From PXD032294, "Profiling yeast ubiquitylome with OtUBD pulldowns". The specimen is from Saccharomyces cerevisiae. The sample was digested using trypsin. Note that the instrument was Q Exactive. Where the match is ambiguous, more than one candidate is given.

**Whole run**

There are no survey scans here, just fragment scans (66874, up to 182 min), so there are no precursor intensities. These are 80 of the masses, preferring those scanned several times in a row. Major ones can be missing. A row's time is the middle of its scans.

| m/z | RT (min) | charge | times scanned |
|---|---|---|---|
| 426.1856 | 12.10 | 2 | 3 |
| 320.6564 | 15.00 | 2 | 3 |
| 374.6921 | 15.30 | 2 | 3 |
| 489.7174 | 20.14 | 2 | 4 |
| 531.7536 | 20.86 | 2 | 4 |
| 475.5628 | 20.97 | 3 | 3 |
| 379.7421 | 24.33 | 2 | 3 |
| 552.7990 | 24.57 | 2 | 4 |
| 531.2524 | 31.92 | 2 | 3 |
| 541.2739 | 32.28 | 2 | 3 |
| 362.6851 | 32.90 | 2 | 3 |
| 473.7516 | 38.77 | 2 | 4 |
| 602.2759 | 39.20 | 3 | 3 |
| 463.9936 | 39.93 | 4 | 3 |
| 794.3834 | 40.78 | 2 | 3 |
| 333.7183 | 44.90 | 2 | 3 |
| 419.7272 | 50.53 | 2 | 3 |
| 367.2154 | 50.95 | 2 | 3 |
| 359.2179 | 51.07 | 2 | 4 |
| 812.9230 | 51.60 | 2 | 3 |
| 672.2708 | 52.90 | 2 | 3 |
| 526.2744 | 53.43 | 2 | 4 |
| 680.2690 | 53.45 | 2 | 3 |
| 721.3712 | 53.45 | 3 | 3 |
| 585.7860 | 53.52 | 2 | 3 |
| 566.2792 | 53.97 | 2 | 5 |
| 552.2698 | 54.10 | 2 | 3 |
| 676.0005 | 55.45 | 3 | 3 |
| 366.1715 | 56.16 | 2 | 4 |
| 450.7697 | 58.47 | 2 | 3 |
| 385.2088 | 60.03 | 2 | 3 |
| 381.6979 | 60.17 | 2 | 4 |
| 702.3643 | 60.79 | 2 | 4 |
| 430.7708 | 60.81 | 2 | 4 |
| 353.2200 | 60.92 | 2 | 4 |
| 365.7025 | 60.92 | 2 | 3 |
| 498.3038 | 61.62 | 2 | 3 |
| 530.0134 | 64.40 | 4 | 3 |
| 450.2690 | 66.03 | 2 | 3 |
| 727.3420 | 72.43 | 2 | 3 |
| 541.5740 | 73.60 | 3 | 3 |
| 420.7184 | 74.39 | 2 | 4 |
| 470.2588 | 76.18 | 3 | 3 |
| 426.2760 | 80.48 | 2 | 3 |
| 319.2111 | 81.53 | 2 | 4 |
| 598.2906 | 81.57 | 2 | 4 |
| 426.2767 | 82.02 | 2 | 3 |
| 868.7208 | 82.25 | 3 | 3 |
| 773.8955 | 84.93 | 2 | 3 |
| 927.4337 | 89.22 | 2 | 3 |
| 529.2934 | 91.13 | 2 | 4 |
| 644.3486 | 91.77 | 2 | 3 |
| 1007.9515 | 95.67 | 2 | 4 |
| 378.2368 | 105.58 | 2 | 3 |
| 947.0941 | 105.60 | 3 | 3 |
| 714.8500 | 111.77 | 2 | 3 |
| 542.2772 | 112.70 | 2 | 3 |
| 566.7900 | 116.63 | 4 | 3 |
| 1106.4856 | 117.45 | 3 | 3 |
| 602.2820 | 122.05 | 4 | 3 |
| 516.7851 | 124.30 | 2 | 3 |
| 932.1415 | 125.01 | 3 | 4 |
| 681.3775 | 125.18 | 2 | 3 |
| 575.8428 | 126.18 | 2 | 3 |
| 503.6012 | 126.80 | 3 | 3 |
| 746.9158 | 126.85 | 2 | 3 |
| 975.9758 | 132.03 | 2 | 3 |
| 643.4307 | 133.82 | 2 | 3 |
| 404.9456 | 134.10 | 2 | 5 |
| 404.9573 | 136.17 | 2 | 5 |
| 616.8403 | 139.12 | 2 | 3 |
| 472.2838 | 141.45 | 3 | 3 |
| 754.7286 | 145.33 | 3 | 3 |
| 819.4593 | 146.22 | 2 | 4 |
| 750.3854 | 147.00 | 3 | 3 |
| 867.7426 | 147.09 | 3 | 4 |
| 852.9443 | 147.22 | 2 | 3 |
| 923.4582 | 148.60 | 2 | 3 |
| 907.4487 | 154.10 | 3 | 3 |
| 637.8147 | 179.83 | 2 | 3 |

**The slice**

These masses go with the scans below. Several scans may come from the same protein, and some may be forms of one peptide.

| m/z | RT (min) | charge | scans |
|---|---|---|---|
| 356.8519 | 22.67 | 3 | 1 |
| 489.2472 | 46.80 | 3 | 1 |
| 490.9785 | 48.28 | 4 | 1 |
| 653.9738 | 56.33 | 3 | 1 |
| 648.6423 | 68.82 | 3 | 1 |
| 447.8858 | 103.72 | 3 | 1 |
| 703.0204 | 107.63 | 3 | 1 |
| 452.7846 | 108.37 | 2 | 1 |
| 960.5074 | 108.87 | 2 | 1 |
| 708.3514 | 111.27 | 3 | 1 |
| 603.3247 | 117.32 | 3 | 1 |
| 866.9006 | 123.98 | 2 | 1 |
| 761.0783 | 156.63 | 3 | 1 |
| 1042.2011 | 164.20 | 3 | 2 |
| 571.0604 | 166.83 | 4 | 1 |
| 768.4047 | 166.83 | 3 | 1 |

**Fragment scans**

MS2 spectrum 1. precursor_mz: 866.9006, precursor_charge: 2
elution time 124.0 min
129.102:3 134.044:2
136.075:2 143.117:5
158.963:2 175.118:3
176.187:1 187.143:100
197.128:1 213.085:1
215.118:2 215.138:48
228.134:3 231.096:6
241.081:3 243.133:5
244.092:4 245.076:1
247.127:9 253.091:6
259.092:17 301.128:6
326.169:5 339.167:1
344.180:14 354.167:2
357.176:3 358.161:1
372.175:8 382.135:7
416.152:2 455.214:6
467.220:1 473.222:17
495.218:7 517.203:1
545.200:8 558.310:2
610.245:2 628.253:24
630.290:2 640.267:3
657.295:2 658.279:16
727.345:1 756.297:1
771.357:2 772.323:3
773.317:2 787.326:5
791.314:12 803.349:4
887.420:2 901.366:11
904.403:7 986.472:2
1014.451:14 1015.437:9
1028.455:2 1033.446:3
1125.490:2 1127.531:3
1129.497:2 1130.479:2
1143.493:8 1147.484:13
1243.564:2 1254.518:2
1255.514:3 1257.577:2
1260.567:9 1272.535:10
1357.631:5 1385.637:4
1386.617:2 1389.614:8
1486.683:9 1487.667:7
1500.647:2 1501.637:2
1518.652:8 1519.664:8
Suggested sequence: TLEEINELYHDEID - 0.99
Fragment matches: 187.143: a2, 215.138: b2, 628.253: y5, 259.092: int EE, 473.222: b4, 344.180: b3, 1147.484: y9, 791.314: y6, 1015.437: y8-H2O, 247.127: y2, 1260.567: y10, 1389.614: y11, 545.200: int YHDE, 1519.664: y12+i, 1518.652: y12, 372.175: int LEE, 382.135: int HDE, 904.403: y7, 495.218: int HDEI, 253.091: int HD, 301.128: int YH, 455.214: b4-H2O, 231.096: int EE-CO, 326.169: b3-H2O, 1357.631: b11, 243.133: int LE, 244.092: int NE, 1033.446: y8, 241.081: int EE-H2O, 357.176: int EIN, 228.134: int IN, 136.075: Y immonium, 1501.637: y12-NH3, 354.167: int LEE-H2O, 1500.647: y12-H2O, 610.245: y5-H2O, 416.152: int YHD, 134.044: y1, 339.167: int EIN-H2O, 197.128: b2-H2O, 358.161: y3-H2O, 245.076: int DE

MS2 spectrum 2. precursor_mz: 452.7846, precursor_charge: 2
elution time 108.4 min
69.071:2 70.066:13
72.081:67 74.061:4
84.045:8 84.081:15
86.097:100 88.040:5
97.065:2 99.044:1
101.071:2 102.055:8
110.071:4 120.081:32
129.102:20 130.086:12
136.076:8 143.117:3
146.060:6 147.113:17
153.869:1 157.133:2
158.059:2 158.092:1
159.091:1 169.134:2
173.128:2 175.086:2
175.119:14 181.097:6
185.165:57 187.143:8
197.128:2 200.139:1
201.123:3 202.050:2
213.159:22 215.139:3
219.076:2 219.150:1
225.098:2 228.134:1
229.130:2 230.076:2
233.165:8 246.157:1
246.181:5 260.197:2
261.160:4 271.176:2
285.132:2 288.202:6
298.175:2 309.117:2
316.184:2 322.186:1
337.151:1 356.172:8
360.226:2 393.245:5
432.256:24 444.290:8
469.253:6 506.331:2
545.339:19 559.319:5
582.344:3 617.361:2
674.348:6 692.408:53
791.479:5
Suggested sequence: LVFLSVAR - 0.99
Fragment matches: 86.097: L/I immonium, 72.081: V immonium, 185.165: a2, 692.408: y6, 120.081: F immonium, 432.256: y4, 213.159: b2, 545.339: y5, 175.119: y1, 233.165: int FL-CO, 791.479: y7, 261.160: int FL, 201.123: int LS, 173.128: int LS-CO, 360.226: b3, 229.130: y2-NH3, 246.157: y2, 158.092: y1-NH3

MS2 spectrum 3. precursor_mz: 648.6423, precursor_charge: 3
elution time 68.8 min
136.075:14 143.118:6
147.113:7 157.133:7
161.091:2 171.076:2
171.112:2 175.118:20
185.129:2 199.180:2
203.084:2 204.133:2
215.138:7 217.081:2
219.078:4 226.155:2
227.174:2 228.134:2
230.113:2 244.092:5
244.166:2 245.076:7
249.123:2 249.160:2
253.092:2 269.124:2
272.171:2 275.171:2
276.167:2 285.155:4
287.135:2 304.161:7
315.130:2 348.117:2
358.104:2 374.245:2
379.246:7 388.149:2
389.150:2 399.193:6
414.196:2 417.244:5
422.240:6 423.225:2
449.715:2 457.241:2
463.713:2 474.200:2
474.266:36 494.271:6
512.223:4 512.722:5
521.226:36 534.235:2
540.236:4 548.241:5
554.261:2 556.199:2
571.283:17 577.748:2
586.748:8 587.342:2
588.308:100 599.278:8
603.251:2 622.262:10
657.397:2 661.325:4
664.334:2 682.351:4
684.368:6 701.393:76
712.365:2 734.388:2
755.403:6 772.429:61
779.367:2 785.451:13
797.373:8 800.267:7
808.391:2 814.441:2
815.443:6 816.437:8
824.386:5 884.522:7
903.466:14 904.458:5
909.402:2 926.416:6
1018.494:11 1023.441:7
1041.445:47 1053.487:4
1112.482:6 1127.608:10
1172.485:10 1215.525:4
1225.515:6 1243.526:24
Suggested sequence: KIHDTSDEDMAINGLER - 0.99
Fragment matches: 588.308: y5, 701.393: y6, 772.429: y7, 1041.445: b9, 521.226: b9^2, 474.266: y4, 1243.526: b11, 175.118: y1, 571.283: y5-NH3, 903.466: y8, 1018.494: y9, 622.262: b11^2, 1172.485: b10, 797.373: b7, 586.748: b10^2, 245.076: int DE, 379.246: b3, 157.133: int AI-CO, 304.161: y2, 1023.441: b9-H2O, 494.271: b4, 684.368: y6-NH3, 399.193: b7^2, 1225.515: b11-H2O, 143.118: int GL-CO, 755.403: y7-NH3, 926.416: b8, 417.244: y3, 512.722: b9-H2O^2+i, 512.223: b9-H2O^2, 1215.525: a11, 682.351: b6, 285.155: int ING, 228.134: int IN, 287.135: y2-NH3, 185.129: int AI, 253.092: int HD, 463.713: b8^2, 457.241: y4-NH3, 414.196: int NGLE, 203.084: int MA, 171.112: int GL, 664.334: b6-H2O, 217.081: int DT, 779.367: b7-H2O

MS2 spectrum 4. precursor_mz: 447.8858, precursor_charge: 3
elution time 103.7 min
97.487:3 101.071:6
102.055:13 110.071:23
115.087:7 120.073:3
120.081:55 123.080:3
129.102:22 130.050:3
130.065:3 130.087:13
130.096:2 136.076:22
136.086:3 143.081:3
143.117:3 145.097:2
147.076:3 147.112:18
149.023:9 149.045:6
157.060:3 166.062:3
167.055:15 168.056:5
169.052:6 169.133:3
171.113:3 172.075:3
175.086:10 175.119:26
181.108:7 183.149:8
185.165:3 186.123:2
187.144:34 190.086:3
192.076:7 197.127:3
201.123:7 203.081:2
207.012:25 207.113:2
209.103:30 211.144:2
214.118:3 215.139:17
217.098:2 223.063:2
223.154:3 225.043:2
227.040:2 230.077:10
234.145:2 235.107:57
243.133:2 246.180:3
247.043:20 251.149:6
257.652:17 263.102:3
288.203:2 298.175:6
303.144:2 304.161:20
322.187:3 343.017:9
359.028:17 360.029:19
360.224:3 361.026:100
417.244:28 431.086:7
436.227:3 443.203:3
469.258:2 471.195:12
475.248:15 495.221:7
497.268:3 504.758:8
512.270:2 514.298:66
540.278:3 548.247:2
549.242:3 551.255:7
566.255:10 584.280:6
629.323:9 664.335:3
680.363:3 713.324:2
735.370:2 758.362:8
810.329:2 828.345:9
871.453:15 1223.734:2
Suggested sequence: DFAHIEDPLER - 0.99
Fragment matches: 514.298: y4, 235.107: a2, 120.081: F immonium, 417.244: y3, 175.119: y1, 110.071: H immonium, 304.161: y2, 257.652: y4^2, 871.453: y7, 102.055: E immonium, 471.195: b4, 828.345: b7, 629.323: y5, 758.362: y6, 504.758: y8^2, 495.221: int HIED, 584.280: b5, 322.187: int AHI, 263.102: b2, 540.278: y9^2, 436.227: y7^2, 443.203: a4, 497.268: y4-NH3, 713.324: b6, 469.258: int FAHI

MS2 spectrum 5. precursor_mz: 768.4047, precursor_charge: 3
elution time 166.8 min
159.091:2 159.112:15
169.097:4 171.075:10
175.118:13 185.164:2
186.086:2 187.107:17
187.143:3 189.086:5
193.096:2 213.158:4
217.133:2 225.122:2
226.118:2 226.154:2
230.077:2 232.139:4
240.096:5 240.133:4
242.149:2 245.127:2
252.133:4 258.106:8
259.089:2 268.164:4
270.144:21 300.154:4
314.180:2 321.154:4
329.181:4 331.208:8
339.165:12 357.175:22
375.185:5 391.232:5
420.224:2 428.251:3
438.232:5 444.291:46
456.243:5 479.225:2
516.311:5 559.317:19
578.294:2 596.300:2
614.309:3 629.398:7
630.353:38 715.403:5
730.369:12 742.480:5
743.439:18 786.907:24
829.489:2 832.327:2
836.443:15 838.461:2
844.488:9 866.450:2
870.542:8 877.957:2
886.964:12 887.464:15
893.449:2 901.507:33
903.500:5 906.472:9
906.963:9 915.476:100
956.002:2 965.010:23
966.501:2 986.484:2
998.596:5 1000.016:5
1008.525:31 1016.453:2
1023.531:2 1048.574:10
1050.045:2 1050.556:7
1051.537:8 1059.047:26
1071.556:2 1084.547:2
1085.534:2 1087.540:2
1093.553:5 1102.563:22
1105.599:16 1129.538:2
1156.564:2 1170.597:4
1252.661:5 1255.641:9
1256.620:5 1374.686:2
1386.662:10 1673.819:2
Suggested sequence: not identified

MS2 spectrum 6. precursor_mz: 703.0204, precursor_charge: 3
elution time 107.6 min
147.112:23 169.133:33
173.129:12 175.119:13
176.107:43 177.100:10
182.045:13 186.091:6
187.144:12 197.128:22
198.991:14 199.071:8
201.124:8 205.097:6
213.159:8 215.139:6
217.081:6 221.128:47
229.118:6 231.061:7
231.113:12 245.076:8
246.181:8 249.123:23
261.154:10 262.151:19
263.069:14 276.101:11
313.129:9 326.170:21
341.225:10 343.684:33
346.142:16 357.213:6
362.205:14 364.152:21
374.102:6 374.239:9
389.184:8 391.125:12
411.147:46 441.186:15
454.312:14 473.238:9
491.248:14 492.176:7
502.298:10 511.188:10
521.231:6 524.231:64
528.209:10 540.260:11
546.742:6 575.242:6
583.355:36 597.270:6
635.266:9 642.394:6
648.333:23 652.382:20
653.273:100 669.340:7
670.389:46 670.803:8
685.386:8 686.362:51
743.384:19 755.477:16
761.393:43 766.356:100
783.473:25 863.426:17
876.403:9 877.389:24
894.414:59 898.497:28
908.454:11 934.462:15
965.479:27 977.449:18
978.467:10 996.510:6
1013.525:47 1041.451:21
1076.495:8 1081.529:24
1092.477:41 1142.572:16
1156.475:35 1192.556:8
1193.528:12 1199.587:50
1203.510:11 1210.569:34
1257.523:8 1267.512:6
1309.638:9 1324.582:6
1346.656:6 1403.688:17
Suggested sequence: RLALESIDDEGFGW(ox)QQVK - 0.90
Fragment matches: 1199.587: b11, 1013.525: b9, 670.389: b6, 761.393: y6, 583.355: b5, 898.497: b8, 965.479: y8, 783.473: b7, 147.112: y1, 652.382: b6-H2O, 1403.688: b13, 755.477: a7, 1142.572: b10, 454.312: b4, 908.454: y7, 341.225: b3, 502.298: y4, 374.239: y3, 246.181: y2, 1346.656: b12, 642.394: a6, 357.213: y3-NH3, 1324.582: y11, 996.510: b9-NH3

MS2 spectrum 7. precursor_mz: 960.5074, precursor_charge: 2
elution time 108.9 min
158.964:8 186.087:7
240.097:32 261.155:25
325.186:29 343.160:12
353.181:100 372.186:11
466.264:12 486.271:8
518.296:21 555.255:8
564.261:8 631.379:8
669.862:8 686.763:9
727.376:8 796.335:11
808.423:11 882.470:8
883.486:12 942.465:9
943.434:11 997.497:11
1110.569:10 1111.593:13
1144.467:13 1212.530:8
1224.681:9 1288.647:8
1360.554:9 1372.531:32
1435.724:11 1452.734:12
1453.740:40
Suggested sequence: none found

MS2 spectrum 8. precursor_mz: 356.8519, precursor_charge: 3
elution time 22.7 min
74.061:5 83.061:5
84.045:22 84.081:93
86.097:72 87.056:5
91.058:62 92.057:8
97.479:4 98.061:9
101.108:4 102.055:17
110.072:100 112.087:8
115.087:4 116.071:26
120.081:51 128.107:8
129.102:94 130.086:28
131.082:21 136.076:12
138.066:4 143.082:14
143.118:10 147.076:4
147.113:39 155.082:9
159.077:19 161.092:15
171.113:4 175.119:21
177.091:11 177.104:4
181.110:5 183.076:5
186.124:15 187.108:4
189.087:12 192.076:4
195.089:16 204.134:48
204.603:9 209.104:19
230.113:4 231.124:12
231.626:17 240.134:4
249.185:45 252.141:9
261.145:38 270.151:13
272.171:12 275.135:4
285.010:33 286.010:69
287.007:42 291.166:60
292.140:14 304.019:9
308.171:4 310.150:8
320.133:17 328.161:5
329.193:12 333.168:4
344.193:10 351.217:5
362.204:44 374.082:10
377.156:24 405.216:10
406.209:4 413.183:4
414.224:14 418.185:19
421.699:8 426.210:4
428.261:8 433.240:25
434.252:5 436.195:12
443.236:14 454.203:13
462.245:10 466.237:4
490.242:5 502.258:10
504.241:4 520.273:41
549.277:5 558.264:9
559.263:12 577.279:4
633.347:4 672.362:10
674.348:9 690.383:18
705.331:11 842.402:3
Suggested sequence: no confident match

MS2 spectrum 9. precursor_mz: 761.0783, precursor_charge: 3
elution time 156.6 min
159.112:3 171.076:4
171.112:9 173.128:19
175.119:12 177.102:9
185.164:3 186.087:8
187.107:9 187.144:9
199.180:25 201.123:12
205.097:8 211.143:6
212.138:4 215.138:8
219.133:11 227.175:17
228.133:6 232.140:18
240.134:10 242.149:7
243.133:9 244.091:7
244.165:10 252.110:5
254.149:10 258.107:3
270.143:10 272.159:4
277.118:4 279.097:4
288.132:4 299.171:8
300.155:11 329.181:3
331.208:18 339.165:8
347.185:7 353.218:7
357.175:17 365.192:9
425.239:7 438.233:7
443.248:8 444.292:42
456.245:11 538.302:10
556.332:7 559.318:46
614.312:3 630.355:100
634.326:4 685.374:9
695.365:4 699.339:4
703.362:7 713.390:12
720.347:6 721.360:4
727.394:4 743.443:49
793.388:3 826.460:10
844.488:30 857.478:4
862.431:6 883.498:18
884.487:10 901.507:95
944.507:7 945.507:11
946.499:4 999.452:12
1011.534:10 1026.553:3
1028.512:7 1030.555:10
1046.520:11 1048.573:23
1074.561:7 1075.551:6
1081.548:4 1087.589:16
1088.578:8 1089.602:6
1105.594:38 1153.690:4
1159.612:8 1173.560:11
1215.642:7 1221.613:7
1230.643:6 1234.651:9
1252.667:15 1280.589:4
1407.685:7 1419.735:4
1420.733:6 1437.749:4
Suggested sequence: VSTSVGTVIGQFGFGTLADIVGR - 0.99
Fragment matches: 630.355: y6, 901.507: b10, 743.443: y7, 559.318: y5, 444.292: y4, 1105.594: y11, 1048.573: y10, 173.128: int TV-CO, 331.208: y3, 232.140: y2, 357.175: b4-H2O, 1087.589: y11-H2O, 1252.667: y12, 201.123: int TV, 713.390: b8-H2O, 175.119: y1, 300.155: int LAD, 945.507: y19-NH3^2, 456.245: b5-H2O, 826.460: b9-H2O, 270.143: b3-H2O, 1030.555: y10-H2O, 884.487: y9-NH3, 1011.534: b11-H2O, 254.149: int GTL-H2O, 177.102: int FG-CO, 171.112: int IG, 187.107: b2, 1234.651: y12-H2O, 187.144: int TL-CO, 215.138: int TL, 1088.578: y11-NH3, 205.097: int FG, 299.171: int IGQ, 186.087: int GQ, 1215.642: b13-H2O, 1420.733: b15-H2O+i, 272.159: int GTL, 1437.749: b15, 1419.735: b15-H2O, 159.112: a2, 614.312: b7-H2O

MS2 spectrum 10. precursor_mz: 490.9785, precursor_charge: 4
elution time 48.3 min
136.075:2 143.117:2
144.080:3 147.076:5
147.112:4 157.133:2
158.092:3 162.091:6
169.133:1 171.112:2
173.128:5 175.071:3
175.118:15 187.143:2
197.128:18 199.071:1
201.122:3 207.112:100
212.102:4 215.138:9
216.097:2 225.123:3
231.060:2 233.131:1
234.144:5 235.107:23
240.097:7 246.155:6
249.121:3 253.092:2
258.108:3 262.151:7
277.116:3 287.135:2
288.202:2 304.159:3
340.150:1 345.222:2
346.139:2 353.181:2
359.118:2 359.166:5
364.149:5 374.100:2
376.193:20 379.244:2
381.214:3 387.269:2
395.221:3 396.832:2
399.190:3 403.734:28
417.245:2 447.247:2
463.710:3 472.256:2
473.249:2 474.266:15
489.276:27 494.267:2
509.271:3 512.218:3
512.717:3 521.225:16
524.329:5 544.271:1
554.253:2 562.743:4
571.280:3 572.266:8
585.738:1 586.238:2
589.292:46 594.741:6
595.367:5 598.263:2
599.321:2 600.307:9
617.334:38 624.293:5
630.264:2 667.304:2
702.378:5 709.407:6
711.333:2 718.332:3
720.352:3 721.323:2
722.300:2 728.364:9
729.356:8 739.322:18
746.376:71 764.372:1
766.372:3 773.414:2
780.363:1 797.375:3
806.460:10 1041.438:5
Compared with scan 3, the neutral mass is about 16.98 Da heavier. Recurring here: that scan's b7^2, b8^2, b9, b9^2, y1, y2, y3 and y4.
Suggested sequence: KIHDTSDEDM(ox)AIN(deam)GLER - 0.99
Fragment matches: 589.292: y5, 521.225: b9^2, 474.266: y4, 175.118: y1, 572.266: y5-NH3, 594.741: b10^2, 702.378: y6, 1041.438: b9, 399.190: b7^2, 571.280: y5-H2O, 512.717: b9-NH3^2, 797.375: b7, 158.092: y1-NH3, 512.218: b9-H2O^2, 304.159: y2, 463.710: b8^2, 379.244: b3, 287.135: y2-NH3, 630.264: b11^2, 494.267: b4, 773.414: y7, 586.238: b10-NH3^2, 417.245: y3, 396.832: b10^3, 585.738: b10-H2O^2

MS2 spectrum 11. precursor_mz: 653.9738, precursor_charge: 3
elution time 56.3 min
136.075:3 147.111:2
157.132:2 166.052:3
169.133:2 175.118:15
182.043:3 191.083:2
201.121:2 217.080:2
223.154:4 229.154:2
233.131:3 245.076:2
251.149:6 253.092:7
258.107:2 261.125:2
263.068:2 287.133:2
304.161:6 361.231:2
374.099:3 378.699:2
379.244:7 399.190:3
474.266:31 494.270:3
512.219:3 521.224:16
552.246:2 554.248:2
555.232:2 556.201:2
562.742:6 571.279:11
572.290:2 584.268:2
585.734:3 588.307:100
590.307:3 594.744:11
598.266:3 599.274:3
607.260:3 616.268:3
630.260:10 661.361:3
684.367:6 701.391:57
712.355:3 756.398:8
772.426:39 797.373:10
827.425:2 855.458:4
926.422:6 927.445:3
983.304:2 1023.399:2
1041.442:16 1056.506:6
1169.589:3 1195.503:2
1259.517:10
Against scan 10, the neutral mass is about 0.99 Da lighter. Shared peaks include scan 10's b7^2, b9, b9^2, b10^2, b11^2, y1, y2 and y4. Shifted by that mass: that scan's y5 to 588.307, y6 to 701.391, y7 to 772.426.
Suggested sequence: KIHDTSDEDM(ox)AINGLER - 0.99
Fragment matches: 588.307: y5, 701.391: y6, 772.426: y7, 474.266: y4, 1041.442: b9, 521.224: b9^2, 175.118: y1, 594.744: b10^2, 571.279: y5-NH3, 630.260: b11^2, 797.373: b7, 1259.517: b11, 253.092: int HD, 379.244: b3, 926.422: b8, 251.149: int IH, 304.161: y2, 684.367: y6-NH3, 223.154: int IH-CO, 855.458: y8-CH4SO, 585.734: b10-H2O^2, 399.190: b7^2, 512.219: b9-H2O^2, 494.270: b4, 263.068: int DM(ox), 361.231: b3-H2O, 217.080: int DT, 245.076: int DE, 287.133: y2-NH3

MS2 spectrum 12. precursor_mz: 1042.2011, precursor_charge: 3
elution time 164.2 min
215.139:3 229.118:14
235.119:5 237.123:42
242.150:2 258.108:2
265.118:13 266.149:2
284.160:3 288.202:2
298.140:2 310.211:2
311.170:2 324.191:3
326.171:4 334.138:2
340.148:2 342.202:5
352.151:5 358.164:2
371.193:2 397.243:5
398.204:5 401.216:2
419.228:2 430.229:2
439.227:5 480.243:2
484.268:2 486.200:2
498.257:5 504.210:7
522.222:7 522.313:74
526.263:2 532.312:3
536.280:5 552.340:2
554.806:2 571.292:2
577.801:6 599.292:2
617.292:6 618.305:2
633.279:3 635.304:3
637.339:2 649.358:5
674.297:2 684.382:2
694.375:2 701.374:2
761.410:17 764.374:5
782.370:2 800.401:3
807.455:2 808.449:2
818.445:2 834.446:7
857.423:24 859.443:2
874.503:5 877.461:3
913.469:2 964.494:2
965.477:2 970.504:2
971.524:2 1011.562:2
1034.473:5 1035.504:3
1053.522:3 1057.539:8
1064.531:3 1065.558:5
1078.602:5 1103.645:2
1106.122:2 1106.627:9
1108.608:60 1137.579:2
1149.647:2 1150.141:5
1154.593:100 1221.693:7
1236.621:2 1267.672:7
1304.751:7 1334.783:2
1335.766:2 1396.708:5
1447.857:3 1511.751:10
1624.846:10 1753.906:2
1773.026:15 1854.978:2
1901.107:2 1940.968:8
Suggested sequence: TYSSTIFLSAISTQLDEIPSIGYDPHLR - 0.99
Fragment matches: 1154.593: y10, 522.313: y4, 237.123: a2, 857.423: y7, 265.118: b2, 1624.846: y14, 1511.751: y13, 1057.539: y9, 1940.968: y17, 1267.672: y11, 522.222: b5-H2O, 577.801: y10^2, 1396.708: y12, 235.119: int PH, 352.151: b3, 635.304: b6-H2O, 800.401: y6, 215.139: int TI, 1053.522: b10-H2O, 334.138: b3-H2O, 637.339: y5, 970.504: y8, 782.370: b7-H2O, 419.228: int FLSA, 288.202: y2, 430.229: int ISTQ, 1137.579: y10-NH3, 1236.621: y22^2, 913.469: b8, 242.150: int QL
Probably co-isolated: EVLSSPVLSPNVQPLDILIPHLPSTSLTR, charge 3, m/z 1041.59; its peaks: 229.118: b2, 342.202: b3, 761.410: y7, 874.503: y8, 1011.562: y9, 1108.608: y10, 1221.693: y11, 1334.783: y12, 1447.857: y13, 1773.026: y16

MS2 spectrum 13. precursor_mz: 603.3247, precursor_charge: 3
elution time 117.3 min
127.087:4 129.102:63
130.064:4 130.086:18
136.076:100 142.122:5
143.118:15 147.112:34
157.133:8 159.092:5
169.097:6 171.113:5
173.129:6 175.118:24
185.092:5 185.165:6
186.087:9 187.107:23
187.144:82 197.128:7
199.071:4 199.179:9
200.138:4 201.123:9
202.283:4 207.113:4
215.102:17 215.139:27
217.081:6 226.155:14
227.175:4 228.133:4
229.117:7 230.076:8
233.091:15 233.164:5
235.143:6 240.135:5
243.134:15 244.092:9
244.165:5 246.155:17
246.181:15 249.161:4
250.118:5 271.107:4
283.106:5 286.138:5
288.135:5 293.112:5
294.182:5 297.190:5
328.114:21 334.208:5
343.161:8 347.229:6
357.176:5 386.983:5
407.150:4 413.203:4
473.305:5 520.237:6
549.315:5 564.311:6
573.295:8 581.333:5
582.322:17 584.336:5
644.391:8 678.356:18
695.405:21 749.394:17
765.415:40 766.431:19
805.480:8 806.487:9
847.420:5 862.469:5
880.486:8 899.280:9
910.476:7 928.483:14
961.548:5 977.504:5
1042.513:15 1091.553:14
Suggested sequence: APKPSTLANYYENLVK - 0.99
Fragment matches: 136.076: Y immonium, 129.102: y1-H2O, 765.415: y6, 147.112: y1, 695.405: b7, 766.431: b8, 130.086: y1-NH3, 582.322: b6, 246.181: y2, 1042.513: y8, 928.483: y7, 880.486: b9, 910.476: y7-H2O, 564.311: b6-H2O, 520.237: int YENL, 169.097: b2, 286.138: int PST, 473.305: y4, 357.176: int ENL, 862.469: b9-H2O, 297.190: b3, 584.336: y5-H2O

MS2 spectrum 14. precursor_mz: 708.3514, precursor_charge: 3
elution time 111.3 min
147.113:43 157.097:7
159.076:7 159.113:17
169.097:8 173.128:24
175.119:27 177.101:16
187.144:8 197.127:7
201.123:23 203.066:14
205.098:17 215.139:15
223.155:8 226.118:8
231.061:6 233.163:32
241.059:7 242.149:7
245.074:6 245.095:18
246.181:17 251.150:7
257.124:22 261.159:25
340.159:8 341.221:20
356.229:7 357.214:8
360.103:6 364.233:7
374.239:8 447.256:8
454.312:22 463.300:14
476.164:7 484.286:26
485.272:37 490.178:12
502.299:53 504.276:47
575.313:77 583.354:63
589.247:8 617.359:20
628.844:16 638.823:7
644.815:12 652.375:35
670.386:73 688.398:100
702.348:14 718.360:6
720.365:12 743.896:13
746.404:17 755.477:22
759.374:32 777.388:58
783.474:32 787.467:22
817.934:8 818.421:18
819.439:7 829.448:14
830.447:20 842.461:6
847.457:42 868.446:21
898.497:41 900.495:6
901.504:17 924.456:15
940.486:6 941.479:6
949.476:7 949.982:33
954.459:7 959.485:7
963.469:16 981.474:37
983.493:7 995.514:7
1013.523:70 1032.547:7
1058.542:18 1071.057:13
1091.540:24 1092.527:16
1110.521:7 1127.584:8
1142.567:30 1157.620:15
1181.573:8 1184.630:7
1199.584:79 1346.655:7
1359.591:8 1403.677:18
Relative to scan 6, this peptide measures about 15.99 Da heavier. The peaks in common include that scan's b10, b11, b12, b13, y1, y2, y3 and y4. Shifted by that mass: that scan's y6 to 777.388, y7 to 924.456, y8 to 981.474.
Suggested sequence: RLALESIDDEGFGW(diox)QQVK - 0.90
Fragment matches: 1199.584: b11, 670.386: b6, 1013.523: b9, 583.354: b5, 777.388: y6, 502.299: y4, 147.113: y1, 898.497: b8, 485.272: y4-NH3, 981.474: y8, 652.375: b6-H2O, 783.474: b7, 1142.567: b10, 484.286: y4-H2O, 173.128: int SI-CO, 201.123: int SI, 755.477: a7, 257.124: int QQ, 454.312: b4, 1403.677: b13, 205.098: int GF, 246.181: y2, 177.101: int GF-CO, 924.456: y7, 702.348: b13^2, 203.066: int DD-CO, 720.365: y5, 1181.573: b11-H2O, 357.214: y3-NH3, 374.239: y3, 356.229: y3-H2O, 995.514: b9-H2O, 1110.521: y9, 1346.655: b12, 245.074: int DE, 231.061: int DD, 360.103: int DDE

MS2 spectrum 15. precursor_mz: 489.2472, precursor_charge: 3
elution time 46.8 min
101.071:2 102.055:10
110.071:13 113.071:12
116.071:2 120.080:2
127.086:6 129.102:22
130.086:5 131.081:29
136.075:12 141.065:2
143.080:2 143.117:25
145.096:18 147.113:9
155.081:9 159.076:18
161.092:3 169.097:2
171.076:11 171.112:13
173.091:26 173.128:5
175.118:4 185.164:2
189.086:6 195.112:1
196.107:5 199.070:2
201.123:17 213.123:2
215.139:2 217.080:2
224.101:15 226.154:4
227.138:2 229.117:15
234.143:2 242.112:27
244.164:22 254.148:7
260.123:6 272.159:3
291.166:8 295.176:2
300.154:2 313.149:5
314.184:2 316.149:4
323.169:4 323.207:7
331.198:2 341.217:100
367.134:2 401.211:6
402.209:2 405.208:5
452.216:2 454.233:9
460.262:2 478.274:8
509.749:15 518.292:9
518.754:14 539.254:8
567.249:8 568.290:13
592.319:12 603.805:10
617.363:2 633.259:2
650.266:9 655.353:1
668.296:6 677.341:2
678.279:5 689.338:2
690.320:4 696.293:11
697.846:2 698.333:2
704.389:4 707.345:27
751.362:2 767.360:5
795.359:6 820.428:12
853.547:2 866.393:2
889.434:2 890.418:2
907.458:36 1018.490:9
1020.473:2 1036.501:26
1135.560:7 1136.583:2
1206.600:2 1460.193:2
Suggested sequence: ASTAVESLDNHPPK - 0.99
Fragment matches: 341.217: y3, 907.458: y8, 131.081: a2, 242.112: b3-H2O, 707.345: y6, 1036.501: y9, 173.091: int TA, 129.102: y1-H2O, 244.164: y2, 145.096: int TA-CO, 159.076: b2, 201.123: int SL, 509.749: y9-H2O^2, 229.117: int VE, 518.754: y9^2, 110.071: H immonium, 568.290: y10^2, 171.112: y3^2, 592.319: y5, 820.428: y7, 171.076: int ST-H2O, 102.055: E immonium, 603.805: y11^2, 147.113: y1, 454.233: y8^2, 155.081: int TA-H2O, 1018.490: y9-H2O, 478.274: y4, 254.148: int TAV-H2O, 323.207: y3-H2O, 1135.560: y10, 260.123: b3, 189.086: int ST, 130.086: y1-NH3, 313.149: b4-H2O, 173.128: int SL-CO, 690.320: y6-NH3, 226.154: y2-H2O, 316.149: int VES, 272.159: int TAV, 161.092: int ST-CO, 199.070: int ES-H2O, 697.846: y13^2, 300.154: int AVE, 367.134: int DNH, 460.262: y4-H2O, 1206.600: y11, 217.080: int ES, 227.138: y2-NH3, 689.338: y6-H2O, 141.065: b2-H2O, 195.112: int PP

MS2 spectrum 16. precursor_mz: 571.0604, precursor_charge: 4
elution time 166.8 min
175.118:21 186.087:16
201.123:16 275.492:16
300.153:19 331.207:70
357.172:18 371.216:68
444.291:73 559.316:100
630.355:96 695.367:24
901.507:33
Same neutral mass as scan 9, in a different charge state, but 10 min later. Recurring here: that scan's y1, y3, y4, y5 and y6.
Suggested sequence: VSTSVGTVIGQFGFGTLADIVGR - 0.90
Fragment matches: 559.316: y5, 630.355: y6, 444.291: y4, 331.207: y3, 175.118: y1, 300.153: int LAD, 357.172: b4-H2O, 201.123: int TV, 186.087: int GQ

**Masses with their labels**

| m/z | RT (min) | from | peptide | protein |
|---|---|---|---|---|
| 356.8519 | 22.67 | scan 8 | unknown | - |
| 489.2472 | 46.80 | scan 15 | ASTAVESLDNHPPK | PHO84 |
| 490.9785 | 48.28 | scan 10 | KIHDTSDEDM(ox)AIN(deam)GLER | PHO84 |
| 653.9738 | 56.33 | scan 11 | KIHDTSDEDM(ox)AINGLER | PHO84 |
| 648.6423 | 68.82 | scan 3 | KIHDTSDEDMAINGLER | PHO84 |
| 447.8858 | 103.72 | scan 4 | DFAHIEDPLER | PHO84 |
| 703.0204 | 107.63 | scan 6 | RLALESIDDEGFGW(ox)QQVK | PHO84 |
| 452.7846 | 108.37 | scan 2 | LVFLSVAR | CYR1 |
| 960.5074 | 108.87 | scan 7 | unknown | - |
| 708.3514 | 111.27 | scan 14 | RLALESIDDEGFGW(diox)QQVK | PHO84 |
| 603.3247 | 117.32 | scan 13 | APKPSTLANYYENLVK | RPG1 |
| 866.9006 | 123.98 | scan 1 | TLEEINELYHDEID | PHO84 |
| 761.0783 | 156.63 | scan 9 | VSTSVGTVIGQFGFGTLADIVGR | PHO84 |
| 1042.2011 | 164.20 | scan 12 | TYSSTIFLSAISTQLDEIPSIGYDPHLR | RPG1 |
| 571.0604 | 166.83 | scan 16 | VSTSVGTVIGQFGFGTLADIVGR | PHO84 |
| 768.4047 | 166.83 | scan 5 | unknown | - |

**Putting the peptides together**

- Scans 1, 3, 4, 6, 9, 10, 11, 14, 15 and 16: 6 peptides of Inorganic phosphate transporter PHO84 (PHO84, P25297). These scans cover residues 35-45, 47-64, 109-131, 298-328 and 549-562 of its 587 residues.
- Scans 12 and 13: 2 peptides of Eukaryotic translation initiation factor 3 subunit A (RPG1, P38249). These scans cover residues 273-288 and 323-350 of its 964 residues.